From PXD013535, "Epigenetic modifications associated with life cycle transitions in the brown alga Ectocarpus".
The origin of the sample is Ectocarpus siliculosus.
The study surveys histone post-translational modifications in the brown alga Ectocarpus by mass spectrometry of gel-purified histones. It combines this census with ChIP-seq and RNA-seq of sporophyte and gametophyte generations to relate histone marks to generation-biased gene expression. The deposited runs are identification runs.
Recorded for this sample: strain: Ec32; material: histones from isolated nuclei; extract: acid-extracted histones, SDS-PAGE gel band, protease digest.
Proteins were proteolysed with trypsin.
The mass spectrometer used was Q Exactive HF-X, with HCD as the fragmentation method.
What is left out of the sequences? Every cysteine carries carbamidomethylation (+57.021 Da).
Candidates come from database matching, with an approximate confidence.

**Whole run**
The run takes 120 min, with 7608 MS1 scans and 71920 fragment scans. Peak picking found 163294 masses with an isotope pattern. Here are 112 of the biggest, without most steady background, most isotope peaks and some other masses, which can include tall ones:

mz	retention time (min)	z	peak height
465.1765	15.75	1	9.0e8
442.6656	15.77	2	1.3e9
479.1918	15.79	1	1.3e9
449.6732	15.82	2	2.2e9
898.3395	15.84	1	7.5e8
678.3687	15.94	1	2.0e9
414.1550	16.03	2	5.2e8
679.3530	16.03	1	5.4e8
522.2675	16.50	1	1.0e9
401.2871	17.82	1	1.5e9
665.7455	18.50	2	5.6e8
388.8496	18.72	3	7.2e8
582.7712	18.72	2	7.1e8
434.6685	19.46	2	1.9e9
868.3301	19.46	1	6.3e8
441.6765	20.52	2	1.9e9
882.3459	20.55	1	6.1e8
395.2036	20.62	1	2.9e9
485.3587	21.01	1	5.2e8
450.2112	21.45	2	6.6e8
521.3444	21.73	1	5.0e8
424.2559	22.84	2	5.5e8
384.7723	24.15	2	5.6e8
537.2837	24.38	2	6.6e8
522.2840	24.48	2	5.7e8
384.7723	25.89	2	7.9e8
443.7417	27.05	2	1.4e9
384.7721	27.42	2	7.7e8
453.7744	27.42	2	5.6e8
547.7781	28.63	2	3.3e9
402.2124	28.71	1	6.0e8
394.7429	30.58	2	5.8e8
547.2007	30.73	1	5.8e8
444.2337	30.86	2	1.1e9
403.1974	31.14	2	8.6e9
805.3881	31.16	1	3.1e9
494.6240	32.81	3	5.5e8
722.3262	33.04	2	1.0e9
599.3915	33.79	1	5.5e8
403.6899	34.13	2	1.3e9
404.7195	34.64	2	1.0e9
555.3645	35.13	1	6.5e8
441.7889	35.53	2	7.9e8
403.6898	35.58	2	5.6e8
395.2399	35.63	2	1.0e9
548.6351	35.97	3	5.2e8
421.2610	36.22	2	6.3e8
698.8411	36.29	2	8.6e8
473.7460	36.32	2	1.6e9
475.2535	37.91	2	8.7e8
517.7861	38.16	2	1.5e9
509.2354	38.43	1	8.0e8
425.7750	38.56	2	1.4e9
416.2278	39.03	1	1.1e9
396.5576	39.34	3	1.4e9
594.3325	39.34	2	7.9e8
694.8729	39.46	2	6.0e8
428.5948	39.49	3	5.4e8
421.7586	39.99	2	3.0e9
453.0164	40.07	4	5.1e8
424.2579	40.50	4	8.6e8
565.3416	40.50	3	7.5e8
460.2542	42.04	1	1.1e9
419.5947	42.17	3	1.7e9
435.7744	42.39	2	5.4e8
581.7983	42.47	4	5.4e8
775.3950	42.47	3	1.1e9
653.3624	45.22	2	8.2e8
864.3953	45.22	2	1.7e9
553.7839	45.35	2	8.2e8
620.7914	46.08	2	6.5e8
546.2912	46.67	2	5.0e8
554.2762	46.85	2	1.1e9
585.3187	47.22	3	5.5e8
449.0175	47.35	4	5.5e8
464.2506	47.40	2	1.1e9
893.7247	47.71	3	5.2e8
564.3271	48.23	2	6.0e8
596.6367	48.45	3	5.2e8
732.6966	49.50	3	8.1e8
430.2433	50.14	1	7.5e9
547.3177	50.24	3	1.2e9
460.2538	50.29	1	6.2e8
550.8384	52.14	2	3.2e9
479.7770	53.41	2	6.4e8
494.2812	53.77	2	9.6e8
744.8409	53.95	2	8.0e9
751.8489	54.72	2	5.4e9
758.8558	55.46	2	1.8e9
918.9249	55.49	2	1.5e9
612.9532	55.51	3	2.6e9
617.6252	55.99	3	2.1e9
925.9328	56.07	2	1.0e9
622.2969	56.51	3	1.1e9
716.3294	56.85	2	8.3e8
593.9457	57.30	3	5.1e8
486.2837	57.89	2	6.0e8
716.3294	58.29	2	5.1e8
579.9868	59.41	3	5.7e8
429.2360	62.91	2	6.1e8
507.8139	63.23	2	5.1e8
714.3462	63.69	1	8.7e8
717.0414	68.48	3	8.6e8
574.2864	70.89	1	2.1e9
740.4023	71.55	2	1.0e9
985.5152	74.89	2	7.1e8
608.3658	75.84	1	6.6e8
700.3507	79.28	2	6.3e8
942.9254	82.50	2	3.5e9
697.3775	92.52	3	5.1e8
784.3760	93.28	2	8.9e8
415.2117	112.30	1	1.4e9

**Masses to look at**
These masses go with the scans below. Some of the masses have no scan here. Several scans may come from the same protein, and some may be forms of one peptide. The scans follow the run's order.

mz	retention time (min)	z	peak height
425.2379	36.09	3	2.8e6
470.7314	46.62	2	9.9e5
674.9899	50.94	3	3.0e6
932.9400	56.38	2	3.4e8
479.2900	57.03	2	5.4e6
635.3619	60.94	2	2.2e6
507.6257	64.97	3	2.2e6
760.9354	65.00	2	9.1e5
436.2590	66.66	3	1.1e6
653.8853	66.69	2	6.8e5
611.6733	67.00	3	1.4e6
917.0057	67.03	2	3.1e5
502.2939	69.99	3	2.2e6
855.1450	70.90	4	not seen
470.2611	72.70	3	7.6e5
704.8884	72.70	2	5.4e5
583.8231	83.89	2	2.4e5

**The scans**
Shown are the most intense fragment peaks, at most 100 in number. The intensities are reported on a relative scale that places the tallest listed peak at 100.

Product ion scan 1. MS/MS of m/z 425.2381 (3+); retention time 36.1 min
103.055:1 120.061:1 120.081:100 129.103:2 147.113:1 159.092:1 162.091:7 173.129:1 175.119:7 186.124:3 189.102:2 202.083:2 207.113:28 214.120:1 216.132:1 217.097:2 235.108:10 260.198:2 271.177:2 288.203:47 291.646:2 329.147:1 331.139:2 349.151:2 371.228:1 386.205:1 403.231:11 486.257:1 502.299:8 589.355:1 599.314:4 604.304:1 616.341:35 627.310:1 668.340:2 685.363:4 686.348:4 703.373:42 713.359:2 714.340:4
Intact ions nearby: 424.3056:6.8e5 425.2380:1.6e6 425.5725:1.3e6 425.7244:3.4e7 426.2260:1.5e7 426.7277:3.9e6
Ranked matches: no reliable match
Seems to contain ions of: FSNVDIR/2 at m/z 425.72, with 175.119: y1; 235.108: b2; 288.203: y2; 349.151: b3; 403.231: y3; 502.299: y4; 616.341: y5; 703.373: y6

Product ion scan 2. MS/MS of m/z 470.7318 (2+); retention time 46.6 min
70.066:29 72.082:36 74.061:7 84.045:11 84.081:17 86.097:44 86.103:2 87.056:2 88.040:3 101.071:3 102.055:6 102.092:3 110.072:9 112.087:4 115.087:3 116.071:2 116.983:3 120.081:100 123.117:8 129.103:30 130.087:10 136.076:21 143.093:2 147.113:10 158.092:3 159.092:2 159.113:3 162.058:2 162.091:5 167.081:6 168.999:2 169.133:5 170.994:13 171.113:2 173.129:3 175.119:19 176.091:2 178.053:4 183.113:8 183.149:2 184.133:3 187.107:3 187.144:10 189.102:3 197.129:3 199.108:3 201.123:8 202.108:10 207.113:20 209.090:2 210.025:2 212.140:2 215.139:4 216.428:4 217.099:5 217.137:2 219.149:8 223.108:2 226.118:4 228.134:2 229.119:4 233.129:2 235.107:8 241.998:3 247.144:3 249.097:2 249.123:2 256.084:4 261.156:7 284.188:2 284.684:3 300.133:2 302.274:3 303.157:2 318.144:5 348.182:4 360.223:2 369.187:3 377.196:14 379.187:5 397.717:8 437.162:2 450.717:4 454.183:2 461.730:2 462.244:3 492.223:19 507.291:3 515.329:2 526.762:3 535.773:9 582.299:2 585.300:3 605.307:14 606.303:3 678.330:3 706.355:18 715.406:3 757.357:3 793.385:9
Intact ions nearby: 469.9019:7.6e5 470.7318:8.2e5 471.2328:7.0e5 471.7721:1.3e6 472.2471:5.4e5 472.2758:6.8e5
Ranked matches:
- FSTLDAMR [very strong, 99%]
Ion assignments: 175.119: y1; 377.196: y3; 492.223: y4; 605.307: y5; 303.157: y5²⁺; 706.355: y6; 793.385: y7; 235.107: b2; 158.092: y1-NH3; 217.099: b2-H2O; 318.144: b3-H2O; 207.113: a2; 461.730: precursor-H2O²⁺; 74.061: immonium T; 86.097: immonium L/I; 88.040: immonium D; 112.087: immonium R-NH3; 120.081: immonium F

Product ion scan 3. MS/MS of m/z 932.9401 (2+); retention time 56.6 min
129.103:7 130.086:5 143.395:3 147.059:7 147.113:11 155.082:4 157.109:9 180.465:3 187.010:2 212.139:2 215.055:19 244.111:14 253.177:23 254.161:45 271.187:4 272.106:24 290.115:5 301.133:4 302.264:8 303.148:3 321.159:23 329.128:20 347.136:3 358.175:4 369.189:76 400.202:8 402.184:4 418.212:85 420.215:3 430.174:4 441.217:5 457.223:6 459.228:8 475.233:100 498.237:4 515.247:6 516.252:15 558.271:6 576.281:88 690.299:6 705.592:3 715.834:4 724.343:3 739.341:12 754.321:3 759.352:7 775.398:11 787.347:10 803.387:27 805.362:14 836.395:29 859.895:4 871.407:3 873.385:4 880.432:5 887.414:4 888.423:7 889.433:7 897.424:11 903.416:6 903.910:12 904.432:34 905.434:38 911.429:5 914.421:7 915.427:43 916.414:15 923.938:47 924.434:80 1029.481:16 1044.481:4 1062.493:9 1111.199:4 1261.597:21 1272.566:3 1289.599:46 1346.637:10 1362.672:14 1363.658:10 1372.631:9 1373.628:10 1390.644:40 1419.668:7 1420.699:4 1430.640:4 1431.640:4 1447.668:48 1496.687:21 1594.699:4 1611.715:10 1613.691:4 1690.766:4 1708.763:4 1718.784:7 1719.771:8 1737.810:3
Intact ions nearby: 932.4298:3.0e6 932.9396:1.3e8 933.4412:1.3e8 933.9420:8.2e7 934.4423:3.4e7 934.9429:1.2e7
Ranked matches: not identified

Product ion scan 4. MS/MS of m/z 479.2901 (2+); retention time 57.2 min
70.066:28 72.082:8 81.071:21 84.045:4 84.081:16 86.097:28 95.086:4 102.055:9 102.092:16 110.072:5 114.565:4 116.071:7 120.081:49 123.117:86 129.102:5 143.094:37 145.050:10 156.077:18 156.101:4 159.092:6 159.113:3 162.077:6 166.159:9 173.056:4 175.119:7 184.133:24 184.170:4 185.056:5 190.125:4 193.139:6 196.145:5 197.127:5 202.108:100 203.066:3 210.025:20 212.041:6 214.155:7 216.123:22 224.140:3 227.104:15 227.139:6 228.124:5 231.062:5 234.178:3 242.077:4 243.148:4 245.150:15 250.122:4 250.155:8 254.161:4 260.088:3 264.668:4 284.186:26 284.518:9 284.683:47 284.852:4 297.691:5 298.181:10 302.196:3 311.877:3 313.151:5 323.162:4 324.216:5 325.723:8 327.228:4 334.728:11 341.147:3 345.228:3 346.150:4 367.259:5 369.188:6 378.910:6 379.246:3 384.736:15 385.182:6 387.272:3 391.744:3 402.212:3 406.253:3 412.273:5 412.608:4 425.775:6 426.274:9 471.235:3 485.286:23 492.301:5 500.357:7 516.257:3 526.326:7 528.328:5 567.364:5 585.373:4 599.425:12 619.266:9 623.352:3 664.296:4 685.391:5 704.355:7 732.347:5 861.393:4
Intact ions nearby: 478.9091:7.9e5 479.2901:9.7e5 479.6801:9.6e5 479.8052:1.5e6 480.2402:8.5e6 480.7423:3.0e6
Ranked matches:
- GDSVVLVLR [strong, 90%]
Ion assignments: 175.119: y1; 387.272: y3; 500.357: y4; 599.425: y5; 173.056: b2; 260.088: b3; 242.077: b3-H2O; 341.147: b4-H2O; 72.082: immonium V; 86.097: immonium L/I

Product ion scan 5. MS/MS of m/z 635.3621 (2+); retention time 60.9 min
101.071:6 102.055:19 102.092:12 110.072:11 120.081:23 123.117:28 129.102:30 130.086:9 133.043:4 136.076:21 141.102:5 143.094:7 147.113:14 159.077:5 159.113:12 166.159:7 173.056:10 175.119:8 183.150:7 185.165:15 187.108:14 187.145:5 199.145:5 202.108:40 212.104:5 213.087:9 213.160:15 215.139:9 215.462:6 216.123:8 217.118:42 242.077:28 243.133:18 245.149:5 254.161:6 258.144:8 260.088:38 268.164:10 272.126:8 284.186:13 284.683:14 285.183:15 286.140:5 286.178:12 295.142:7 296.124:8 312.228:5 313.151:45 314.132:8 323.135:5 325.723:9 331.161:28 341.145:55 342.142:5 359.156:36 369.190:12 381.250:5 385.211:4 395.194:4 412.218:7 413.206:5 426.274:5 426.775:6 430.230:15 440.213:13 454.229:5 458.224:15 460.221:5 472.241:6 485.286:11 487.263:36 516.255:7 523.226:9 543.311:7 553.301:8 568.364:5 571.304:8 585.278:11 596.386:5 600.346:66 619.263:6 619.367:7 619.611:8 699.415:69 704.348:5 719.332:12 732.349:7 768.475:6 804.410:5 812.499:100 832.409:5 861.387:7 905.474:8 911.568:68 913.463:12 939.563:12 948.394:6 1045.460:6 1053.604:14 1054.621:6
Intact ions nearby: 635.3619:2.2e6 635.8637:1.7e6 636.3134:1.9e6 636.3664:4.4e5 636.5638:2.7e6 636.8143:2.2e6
Relative to scan 4, the neutral mass is about 312.14 Da heavier. Recurring here: that scan's b2 and b3. Moved by the same mass: scan 4's y1 to 487.263 (y4 here), y3 to 699.415 (y6 here), y4 to 812.499 (y7 here), y5 to 911.568 (y8 here).
Ranked matches:
- GDSVVLVLRNPT [very strong, 99%]
Ion assignments: 217.118: y2; 331.161: y3; 487.263: y4; 600.346: y5; 699.415: y6; 812.499: y7; 911.568: y8; 173.056: b2; 260.088: b3; 359.156: b4; 458.224: b5; 571.304: b6; 939.563: b9; 1053.604: b10; 102.055: y1-H2O; 313.151: y3-H2O; 314.132: y3-NH3; 242.077: b3-H2O; 341.145: b4-H2O; 440.213: b5-H2O; 553.301: b6-H2O; 430.230: a5; 543.311: a6; 159.113: SV-CO internal; 185.165: VL-CO internal; 187.108: SV internal; 199.145: VV internal; 212.104: NP internal; 213.160: VL internal; 268.164: SVV-H2O internal; 286.178: SVV internal; 312.228: VVL internal

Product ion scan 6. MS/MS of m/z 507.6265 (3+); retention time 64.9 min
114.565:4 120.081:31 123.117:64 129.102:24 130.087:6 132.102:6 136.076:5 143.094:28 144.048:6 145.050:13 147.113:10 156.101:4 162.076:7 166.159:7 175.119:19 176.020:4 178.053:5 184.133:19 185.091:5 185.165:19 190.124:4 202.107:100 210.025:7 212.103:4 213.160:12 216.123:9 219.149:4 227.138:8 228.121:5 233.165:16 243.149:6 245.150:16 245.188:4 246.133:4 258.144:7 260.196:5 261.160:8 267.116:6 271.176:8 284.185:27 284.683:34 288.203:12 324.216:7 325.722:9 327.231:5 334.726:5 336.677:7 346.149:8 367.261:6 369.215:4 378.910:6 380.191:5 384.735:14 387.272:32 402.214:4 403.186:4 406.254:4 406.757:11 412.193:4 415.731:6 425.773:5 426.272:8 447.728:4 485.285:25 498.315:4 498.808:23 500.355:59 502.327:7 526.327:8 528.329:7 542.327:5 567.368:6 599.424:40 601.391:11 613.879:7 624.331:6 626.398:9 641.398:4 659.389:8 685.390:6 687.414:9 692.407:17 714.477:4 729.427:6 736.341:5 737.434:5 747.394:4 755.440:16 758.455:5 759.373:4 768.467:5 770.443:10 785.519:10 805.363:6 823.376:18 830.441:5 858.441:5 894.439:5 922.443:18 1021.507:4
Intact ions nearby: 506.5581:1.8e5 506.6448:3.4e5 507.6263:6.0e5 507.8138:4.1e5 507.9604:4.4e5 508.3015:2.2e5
Relative to scan 4, this peptide measures about 563.29 Da heavier. The peaks in common include scan 4's y1, y3, y4 and y5. Shifted by that mass: scan 4's b2 to 736.341 (b6 here), b3 to 823.376 (b7 here).
Ranked matches:
- M(ox)FLRGDSVVLVLR [very strong, 99%]
Ion assignments: 175.119: y1; 288.203: y2; 387.272: y3; 500.355: y4; 599.424: y5; 785.519: y7; 613.879: y11²⁺; 687.414: y12²⁺; 736.341: b6; 823.376: b7; 412.193: b7²⁺; 922.443: b8; 1021.507: b9; 271.176: y2-NH3; 759.373: b7-CH4SO; 805.363: b7-H2O; 403.186: b7-H2O²⁺; 858.441: b8-CH4SO; 267.116: a2; 120.081: immonium F

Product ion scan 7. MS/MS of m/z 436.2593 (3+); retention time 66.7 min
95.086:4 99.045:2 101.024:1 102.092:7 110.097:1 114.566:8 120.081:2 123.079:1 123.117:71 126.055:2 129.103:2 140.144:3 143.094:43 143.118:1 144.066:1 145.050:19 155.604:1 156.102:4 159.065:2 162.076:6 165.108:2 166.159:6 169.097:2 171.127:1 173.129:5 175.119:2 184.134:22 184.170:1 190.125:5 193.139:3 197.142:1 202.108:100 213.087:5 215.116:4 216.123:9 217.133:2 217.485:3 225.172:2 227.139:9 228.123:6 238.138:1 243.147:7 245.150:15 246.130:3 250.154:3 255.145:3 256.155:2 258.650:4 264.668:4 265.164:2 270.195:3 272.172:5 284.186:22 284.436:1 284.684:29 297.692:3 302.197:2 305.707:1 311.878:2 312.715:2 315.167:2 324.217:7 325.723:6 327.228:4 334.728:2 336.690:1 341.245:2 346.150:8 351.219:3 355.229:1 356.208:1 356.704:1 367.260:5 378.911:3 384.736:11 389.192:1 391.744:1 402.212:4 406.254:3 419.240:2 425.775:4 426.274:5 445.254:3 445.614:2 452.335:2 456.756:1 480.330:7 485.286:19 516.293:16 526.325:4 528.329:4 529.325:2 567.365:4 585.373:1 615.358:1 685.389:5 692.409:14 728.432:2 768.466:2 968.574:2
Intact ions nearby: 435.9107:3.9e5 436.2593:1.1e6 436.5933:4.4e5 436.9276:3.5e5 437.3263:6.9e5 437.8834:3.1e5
Ranked matches:
- RLPLPDVPFPR [strong, 90%]
Ion assignments: 175.119: y1; 272.172: y2; 419.240: y3; 516.293: y4; 258.650: y4²⁺; 615.358: y5; 270.195: b2; 480.330: b4; 692.409: b6; 255.145: y2-NH3; 402.212: y3-NH3; 452.335: a4; 120.081: immonium F

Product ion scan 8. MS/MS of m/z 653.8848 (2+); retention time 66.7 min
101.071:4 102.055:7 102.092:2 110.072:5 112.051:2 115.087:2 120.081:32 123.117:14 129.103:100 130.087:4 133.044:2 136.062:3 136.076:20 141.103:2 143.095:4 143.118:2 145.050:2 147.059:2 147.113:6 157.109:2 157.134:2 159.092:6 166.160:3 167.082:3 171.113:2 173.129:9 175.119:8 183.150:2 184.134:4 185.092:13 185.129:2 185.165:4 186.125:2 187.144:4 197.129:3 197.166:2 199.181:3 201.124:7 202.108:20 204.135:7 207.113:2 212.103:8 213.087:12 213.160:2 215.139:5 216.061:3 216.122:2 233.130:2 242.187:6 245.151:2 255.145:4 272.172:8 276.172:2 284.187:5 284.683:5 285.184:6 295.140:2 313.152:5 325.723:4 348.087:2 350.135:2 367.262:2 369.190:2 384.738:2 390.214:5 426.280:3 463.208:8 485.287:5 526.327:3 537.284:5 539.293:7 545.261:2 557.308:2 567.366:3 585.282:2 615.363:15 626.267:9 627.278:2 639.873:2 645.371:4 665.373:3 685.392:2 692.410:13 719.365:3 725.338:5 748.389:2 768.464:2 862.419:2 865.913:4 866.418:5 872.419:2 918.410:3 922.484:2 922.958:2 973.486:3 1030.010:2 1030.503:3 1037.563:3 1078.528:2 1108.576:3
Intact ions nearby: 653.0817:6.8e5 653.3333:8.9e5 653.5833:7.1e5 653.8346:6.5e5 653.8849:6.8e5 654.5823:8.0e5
Same neutral mass as scan 7, in a different charge state and at about the same time. Recurring here: that scan's b6, y1, y2 and y5.
Ranked matches:
- RLPLPDVPFPR [strong, 90%]
Ion assignments: 175.119: y1; 272.172: y2; 615.363: y5; 692.410: b6; 157.109: y1-H2O; 255.145: y2-NH3; 645.371: precursor-NH3²⁺; 120.081: immonium F

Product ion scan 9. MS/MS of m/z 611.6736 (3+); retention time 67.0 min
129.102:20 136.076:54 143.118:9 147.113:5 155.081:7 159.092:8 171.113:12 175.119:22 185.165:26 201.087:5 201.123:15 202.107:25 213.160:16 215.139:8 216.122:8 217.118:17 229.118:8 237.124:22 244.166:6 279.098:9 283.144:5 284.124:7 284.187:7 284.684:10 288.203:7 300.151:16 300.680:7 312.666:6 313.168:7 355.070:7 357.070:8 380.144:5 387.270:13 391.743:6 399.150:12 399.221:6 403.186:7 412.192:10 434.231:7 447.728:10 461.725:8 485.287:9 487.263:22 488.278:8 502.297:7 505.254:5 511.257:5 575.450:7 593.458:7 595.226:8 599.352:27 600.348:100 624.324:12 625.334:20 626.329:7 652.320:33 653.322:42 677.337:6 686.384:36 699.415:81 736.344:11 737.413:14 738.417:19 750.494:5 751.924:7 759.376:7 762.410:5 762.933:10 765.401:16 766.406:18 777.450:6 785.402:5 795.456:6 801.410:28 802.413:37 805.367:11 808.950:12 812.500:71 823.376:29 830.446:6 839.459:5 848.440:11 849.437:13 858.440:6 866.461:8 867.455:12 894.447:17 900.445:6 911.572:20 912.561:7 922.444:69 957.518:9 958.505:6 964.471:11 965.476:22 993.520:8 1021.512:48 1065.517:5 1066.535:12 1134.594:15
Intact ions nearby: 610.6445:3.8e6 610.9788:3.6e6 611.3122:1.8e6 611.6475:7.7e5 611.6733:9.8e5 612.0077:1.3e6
Compared with scan 6, this peptide measures about 312.14 Da heavier. The peaks in common include scan 6's b6, b7, b7²⁺, b8 and b9. Shifted by that mass: scan 6's y1 to 487.263 (y4 here), y2 to 600.348 (y5 here), y3 to 699.415 (y6 here), y4 to 812.500 (y7 here), y5 to 911.572 (y8 here).
Ranked matches:
- M(ox)FLRGDSVVLVLRNPT [very strong, 99%]
Ion assignments: 217.118: y2; 487.263: y4; 600.348: y5; 300.680: y5²⁺; 699.415: y6; 812.500: y7; 911.572: y8; 736.344: b6; 823.376: b7; 412.192: b7²⁺; 922.444: b8; 461.725: b8²⁺; 1021.512: b9; 511.257: b9²⁺; 1134.594: b10; 751.924: b13²⁺; 808.950: b14²⁺; 759.376: b7-CH4SO; 805.367: b7-H2O; 403.186: b7-H2O²⁺; 858.440: b8-CH4SO; 957.518: b9-CH4SO; 894.447: a8; 993.520: a9
Probable co-eluting peptide: SRGFGFITYDSPDIVR/3 at m/z 610.64, with 175.119: y1; 387.270: y3; 502.297: y4; 505.254: b5; 599.352: y5; 652.320: b6; 686.384: y6; 765.401: b7; 801.410: y7; 964.471: y8; 1065.517: y9

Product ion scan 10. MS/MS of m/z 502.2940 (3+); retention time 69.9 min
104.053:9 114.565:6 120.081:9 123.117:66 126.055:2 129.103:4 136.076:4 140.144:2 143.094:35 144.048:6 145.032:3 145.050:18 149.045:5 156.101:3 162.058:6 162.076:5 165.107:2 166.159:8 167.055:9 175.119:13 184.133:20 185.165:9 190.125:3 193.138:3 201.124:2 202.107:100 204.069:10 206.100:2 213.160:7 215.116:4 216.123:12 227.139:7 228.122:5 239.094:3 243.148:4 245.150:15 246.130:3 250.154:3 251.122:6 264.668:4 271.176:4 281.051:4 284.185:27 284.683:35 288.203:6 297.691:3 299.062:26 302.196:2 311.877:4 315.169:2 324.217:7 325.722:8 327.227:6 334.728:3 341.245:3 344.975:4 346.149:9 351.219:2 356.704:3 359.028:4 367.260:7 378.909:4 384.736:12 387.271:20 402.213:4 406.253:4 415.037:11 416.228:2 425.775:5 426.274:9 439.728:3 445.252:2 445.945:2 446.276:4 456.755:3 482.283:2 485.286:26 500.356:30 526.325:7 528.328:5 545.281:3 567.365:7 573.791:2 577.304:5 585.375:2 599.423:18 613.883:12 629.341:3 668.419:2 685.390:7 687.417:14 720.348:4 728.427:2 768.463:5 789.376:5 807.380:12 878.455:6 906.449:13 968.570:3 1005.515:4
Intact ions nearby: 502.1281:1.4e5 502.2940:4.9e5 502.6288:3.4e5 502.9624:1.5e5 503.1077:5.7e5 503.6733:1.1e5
Compared with scan 6, this peptide measures about 16.00 Da lighter. Shared peaks include that scan's y1, y2, y3, y4, y5, y11²⁺ and y12²⁺. Moved by the same mass: scan 6's b6 to 720.348, b7 to 807.380, b8 to 906.449, b9 to 1005.515.
Ranked matches:
- MFLRGDSVVLVLR [very strong, 99%]
Ion assignments: 175.119: y1; 288.203: y2; 387.271: y3; 500.356: y4; 599.423: y5; 613.883: y11²⁺; 687.417: y12²⁺; 720.348: b6; 807.380: b7; 906.449: b8; 1005.515: b9; 271.176: y2-NH3; 789.376: b7-H2O; 251.122: a2; 878.455: a8; 104.053: immonium M; 120.081: immonium F

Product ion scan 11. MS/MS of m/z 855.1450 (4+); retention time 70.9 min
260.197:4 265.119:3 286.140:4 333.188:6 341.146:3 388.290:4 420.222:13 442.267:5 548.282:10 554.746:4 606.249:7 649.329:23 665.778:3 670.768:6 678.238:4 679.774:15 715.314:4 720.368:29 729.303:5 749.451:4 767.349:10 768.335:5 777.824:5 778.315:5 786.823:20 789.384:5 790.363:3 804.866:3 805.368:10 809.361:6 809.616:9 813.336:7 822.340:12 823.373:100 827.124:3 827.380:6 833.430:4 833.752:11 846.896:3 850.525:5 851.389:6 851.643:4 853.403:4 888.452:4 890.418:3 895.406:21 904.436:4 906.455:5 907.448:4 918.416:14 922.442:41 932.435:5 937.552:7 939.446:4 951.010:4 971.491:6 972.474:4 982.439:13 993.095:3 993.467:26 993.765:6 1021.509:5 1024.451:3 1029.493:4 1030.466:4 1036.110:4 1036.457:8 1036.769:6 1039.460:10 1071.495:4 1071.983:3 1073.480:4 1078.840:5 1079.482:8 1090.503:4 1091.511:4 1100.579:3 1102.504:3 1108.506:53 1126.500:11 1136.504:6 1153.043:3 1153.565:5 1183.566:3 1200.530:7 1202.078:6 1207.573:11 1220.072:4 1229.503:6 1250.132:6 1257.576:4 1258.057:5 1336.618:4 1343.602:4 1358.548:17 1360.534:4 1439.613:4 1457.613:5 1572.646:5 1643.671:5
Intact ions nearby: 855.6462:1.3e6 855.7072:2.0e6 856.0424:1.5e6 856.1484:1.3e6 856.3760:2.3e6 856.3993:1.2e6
Ranked matches: no reliable match

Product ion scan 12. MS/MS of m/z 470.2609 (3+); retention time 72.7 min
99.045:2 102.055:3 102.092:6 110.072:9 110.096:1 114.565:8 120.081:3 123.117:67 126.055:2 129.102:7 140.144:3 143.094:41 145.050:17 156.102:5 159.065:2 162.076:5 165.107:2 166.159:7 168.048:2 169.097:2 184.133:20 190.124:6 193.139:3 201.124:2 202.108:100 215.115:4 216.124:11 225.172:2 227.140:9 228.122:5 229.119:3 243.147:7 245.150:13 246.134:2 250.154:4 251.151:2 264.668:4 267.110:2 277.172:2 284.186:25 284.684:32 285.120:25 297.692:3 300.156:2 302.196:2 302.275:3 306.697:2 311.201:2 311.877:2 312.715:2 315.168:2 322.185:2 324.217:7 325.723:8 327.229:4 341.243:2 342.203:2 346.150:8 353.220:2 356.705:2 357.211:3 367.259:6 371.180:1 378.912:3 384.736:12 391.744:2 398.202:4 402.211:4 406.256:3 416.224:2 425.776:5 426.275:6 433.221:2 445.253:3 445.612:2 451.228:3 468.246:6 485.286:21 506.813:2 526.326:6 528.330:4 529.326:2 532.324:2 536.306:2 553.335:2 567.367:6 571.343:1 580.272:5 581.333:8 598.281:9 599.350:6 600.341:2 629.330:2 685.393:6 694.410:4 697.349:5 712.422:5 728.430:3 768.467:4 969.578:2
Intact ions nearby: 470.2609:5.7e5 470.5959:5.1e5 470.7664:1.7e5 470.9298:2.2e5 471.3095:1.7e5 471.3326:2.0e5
Ranked matches:
- ELKDILVEAIHE [strong, 90%]
Ion assignments: 285.120: y2; 398.202: y3; 598.281: y5; 697.349: y6; 712.422: b6; 267.110: y2-H2O; 451.228: y4-H2O; 580.272: y5-H2O; 353.220: b3-H2O; 468.246: b4-H2O; 581.333: b5-H2O; 694.410: b6-H2O; 102.055: a1; 110.072: immonium H

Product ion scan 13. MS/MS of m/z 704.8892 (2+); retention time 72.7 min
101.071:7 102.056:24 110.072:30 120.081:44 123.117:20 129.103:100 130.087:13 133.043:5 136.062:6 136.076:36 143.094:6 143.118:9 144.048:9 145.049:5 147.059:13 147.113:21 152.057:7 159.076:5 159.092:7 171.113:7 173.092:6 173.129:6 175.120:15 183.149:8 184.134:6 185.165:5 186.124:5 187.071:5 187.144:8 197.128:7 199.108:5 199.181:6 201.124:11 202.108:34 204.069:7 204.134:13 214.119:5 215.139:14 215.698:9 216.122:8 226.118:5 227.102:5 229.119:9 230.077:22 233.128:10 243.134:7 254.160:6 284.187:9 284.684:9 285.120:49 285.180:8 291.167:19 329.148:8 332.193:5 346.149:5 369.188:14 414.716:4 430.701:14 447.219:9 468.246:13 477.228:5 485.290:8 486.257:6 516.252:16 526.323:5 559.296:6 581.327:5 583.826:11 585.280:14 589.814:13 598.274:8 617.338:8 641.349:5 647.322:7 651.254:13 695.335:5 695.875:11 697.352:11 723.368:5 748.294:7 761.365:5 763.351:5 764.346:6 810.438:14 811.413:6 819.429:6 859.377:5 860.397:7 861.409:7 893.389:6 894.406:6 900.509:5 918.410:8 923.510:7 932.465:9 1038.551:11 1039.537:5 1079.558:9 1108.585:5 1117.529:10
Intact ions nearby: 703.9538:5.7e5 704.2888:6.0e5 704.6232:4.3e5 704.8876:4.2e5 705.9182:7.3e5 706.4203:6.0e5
Ranked matches:
- ELKDILVEAIHE [very strong, 99%]
Ion assignments: 285.120: y2; 697.352: y6; 810.438: y7; 1038.551: y9; 583.826: y10²⁺; 243.134: b2; 486.257: b4; 468.246: b4-H2O; 581.327: b5-H2O; 102.056: a1; 215.139: a2; 110.072: immonium H

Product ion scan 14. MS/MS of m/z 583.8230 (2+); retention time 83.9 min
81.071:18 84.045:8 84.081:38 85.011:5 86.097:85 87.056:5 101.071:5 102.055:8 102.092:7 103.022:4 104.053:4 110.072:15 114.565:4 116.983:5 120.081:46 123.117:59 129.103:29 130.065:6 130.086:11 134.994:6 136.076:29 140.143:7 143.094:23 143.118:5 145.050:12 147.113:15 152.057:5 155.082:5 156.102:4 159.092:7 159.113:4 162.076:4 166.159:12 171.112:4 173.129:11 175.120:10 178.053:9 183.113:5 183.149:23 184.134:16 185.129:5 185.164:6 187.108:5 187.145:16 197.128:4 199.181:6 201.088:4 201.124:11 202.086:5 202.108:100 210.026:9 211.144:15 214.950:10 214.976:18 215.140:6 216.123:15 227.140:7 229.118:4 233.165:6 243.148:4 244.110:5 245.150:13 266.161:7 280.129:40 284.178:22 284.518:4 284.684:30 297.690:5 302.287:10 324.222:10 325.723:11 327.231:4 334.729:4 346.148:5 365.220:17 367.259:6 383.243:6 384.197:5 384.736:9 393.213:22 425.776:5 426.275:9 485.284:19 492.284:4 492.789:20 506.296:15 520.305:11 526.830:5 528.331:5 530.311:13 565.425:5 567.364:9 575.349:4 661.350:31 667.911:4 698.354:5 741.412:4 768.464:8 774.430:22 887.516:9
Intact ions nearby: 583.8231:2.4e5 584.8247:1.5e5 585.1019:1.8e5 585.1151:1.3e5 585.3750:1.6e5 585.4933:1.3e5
Ranked matches:
- (pyro)-QAPLLMFVHK [very strong, 99%]
Ion assignments: 147.113: y1; 383.243: y3; 530.311: y4; 661.350: y5; 774.430: y6; 887.516: y7; 492.789: y8²⁺; 280.129: b3; 393.213: b4; 506.296: b5; 129.103: y1-H2O; 130.086: y1-NH3; 266.161: y2-H2O; 84.045: a1; 155.082: a2; 365.220: a4; 84.081: immonium K-NH3; 86.097: immonium L/I; 101.071: immonium Q; 104.053: immonium M; 110.072: immonium H; 120.081: immonium F

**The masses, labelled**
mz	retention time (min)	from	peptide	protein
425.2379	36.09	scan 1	unlabelled	-
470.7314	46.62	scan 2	FSTLDAMR	PX domain-containing protein (D8LMX4)
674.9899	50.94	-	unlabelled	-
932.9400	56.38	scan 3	unlabelled	-
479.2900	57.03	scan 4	GDSVVLVLR	SmD2
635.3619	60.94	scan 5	GDSVVLVLRNPT	SmD2
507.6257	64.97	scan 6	M(ox)FLRGDSVVLVLR	SmD2
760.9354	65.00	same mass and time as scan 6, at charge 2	M(ox)FLRGDSVVLVLR	SmD2
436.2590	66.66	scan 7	RLPLPDVPFPR	PX domain-containing protein (D8LMX4)
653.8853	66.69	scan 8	RLPLPDVPFPR	PX domain-containing protein (D8LMX4)
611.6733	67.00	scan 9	M(ox)FLRGDSVVLVLRNPT	SmD2
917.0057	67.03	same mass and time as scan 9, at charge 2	M(ox)FLRGDSVVLVLRNPT	SmD2
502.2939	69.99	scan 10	MFLRGDSVVLVLR	SmD2
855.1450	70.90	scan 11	unlabelled	-
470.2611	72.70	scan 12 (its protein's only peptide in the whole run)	ELKDILVEAIHE	OGDC (rests on one peptide)
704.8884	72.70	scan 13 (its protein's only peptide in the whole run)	ELKDILVEAIHE	OGDC (rests on one peptide)
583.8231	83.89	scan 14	(pyro)-QAPLLMFVHK	PX domain-containing protein (D8LMX4)

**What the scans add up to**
- Scans 2, 7, 8 and 14: 3 peptides of PX domain-containing protein (Esi_0041_0139, D8LMX4). These scans cover residues 24-31, 38-48 and 50-59 of its 1229 residues.
- Scans 4, 5, 6, 9 and 10: 4 peptides of Small nuclear ribonucleoprotein Sm D2 (SmD2, D7FW42). These scans cover residues 67-82 of its 82 residues.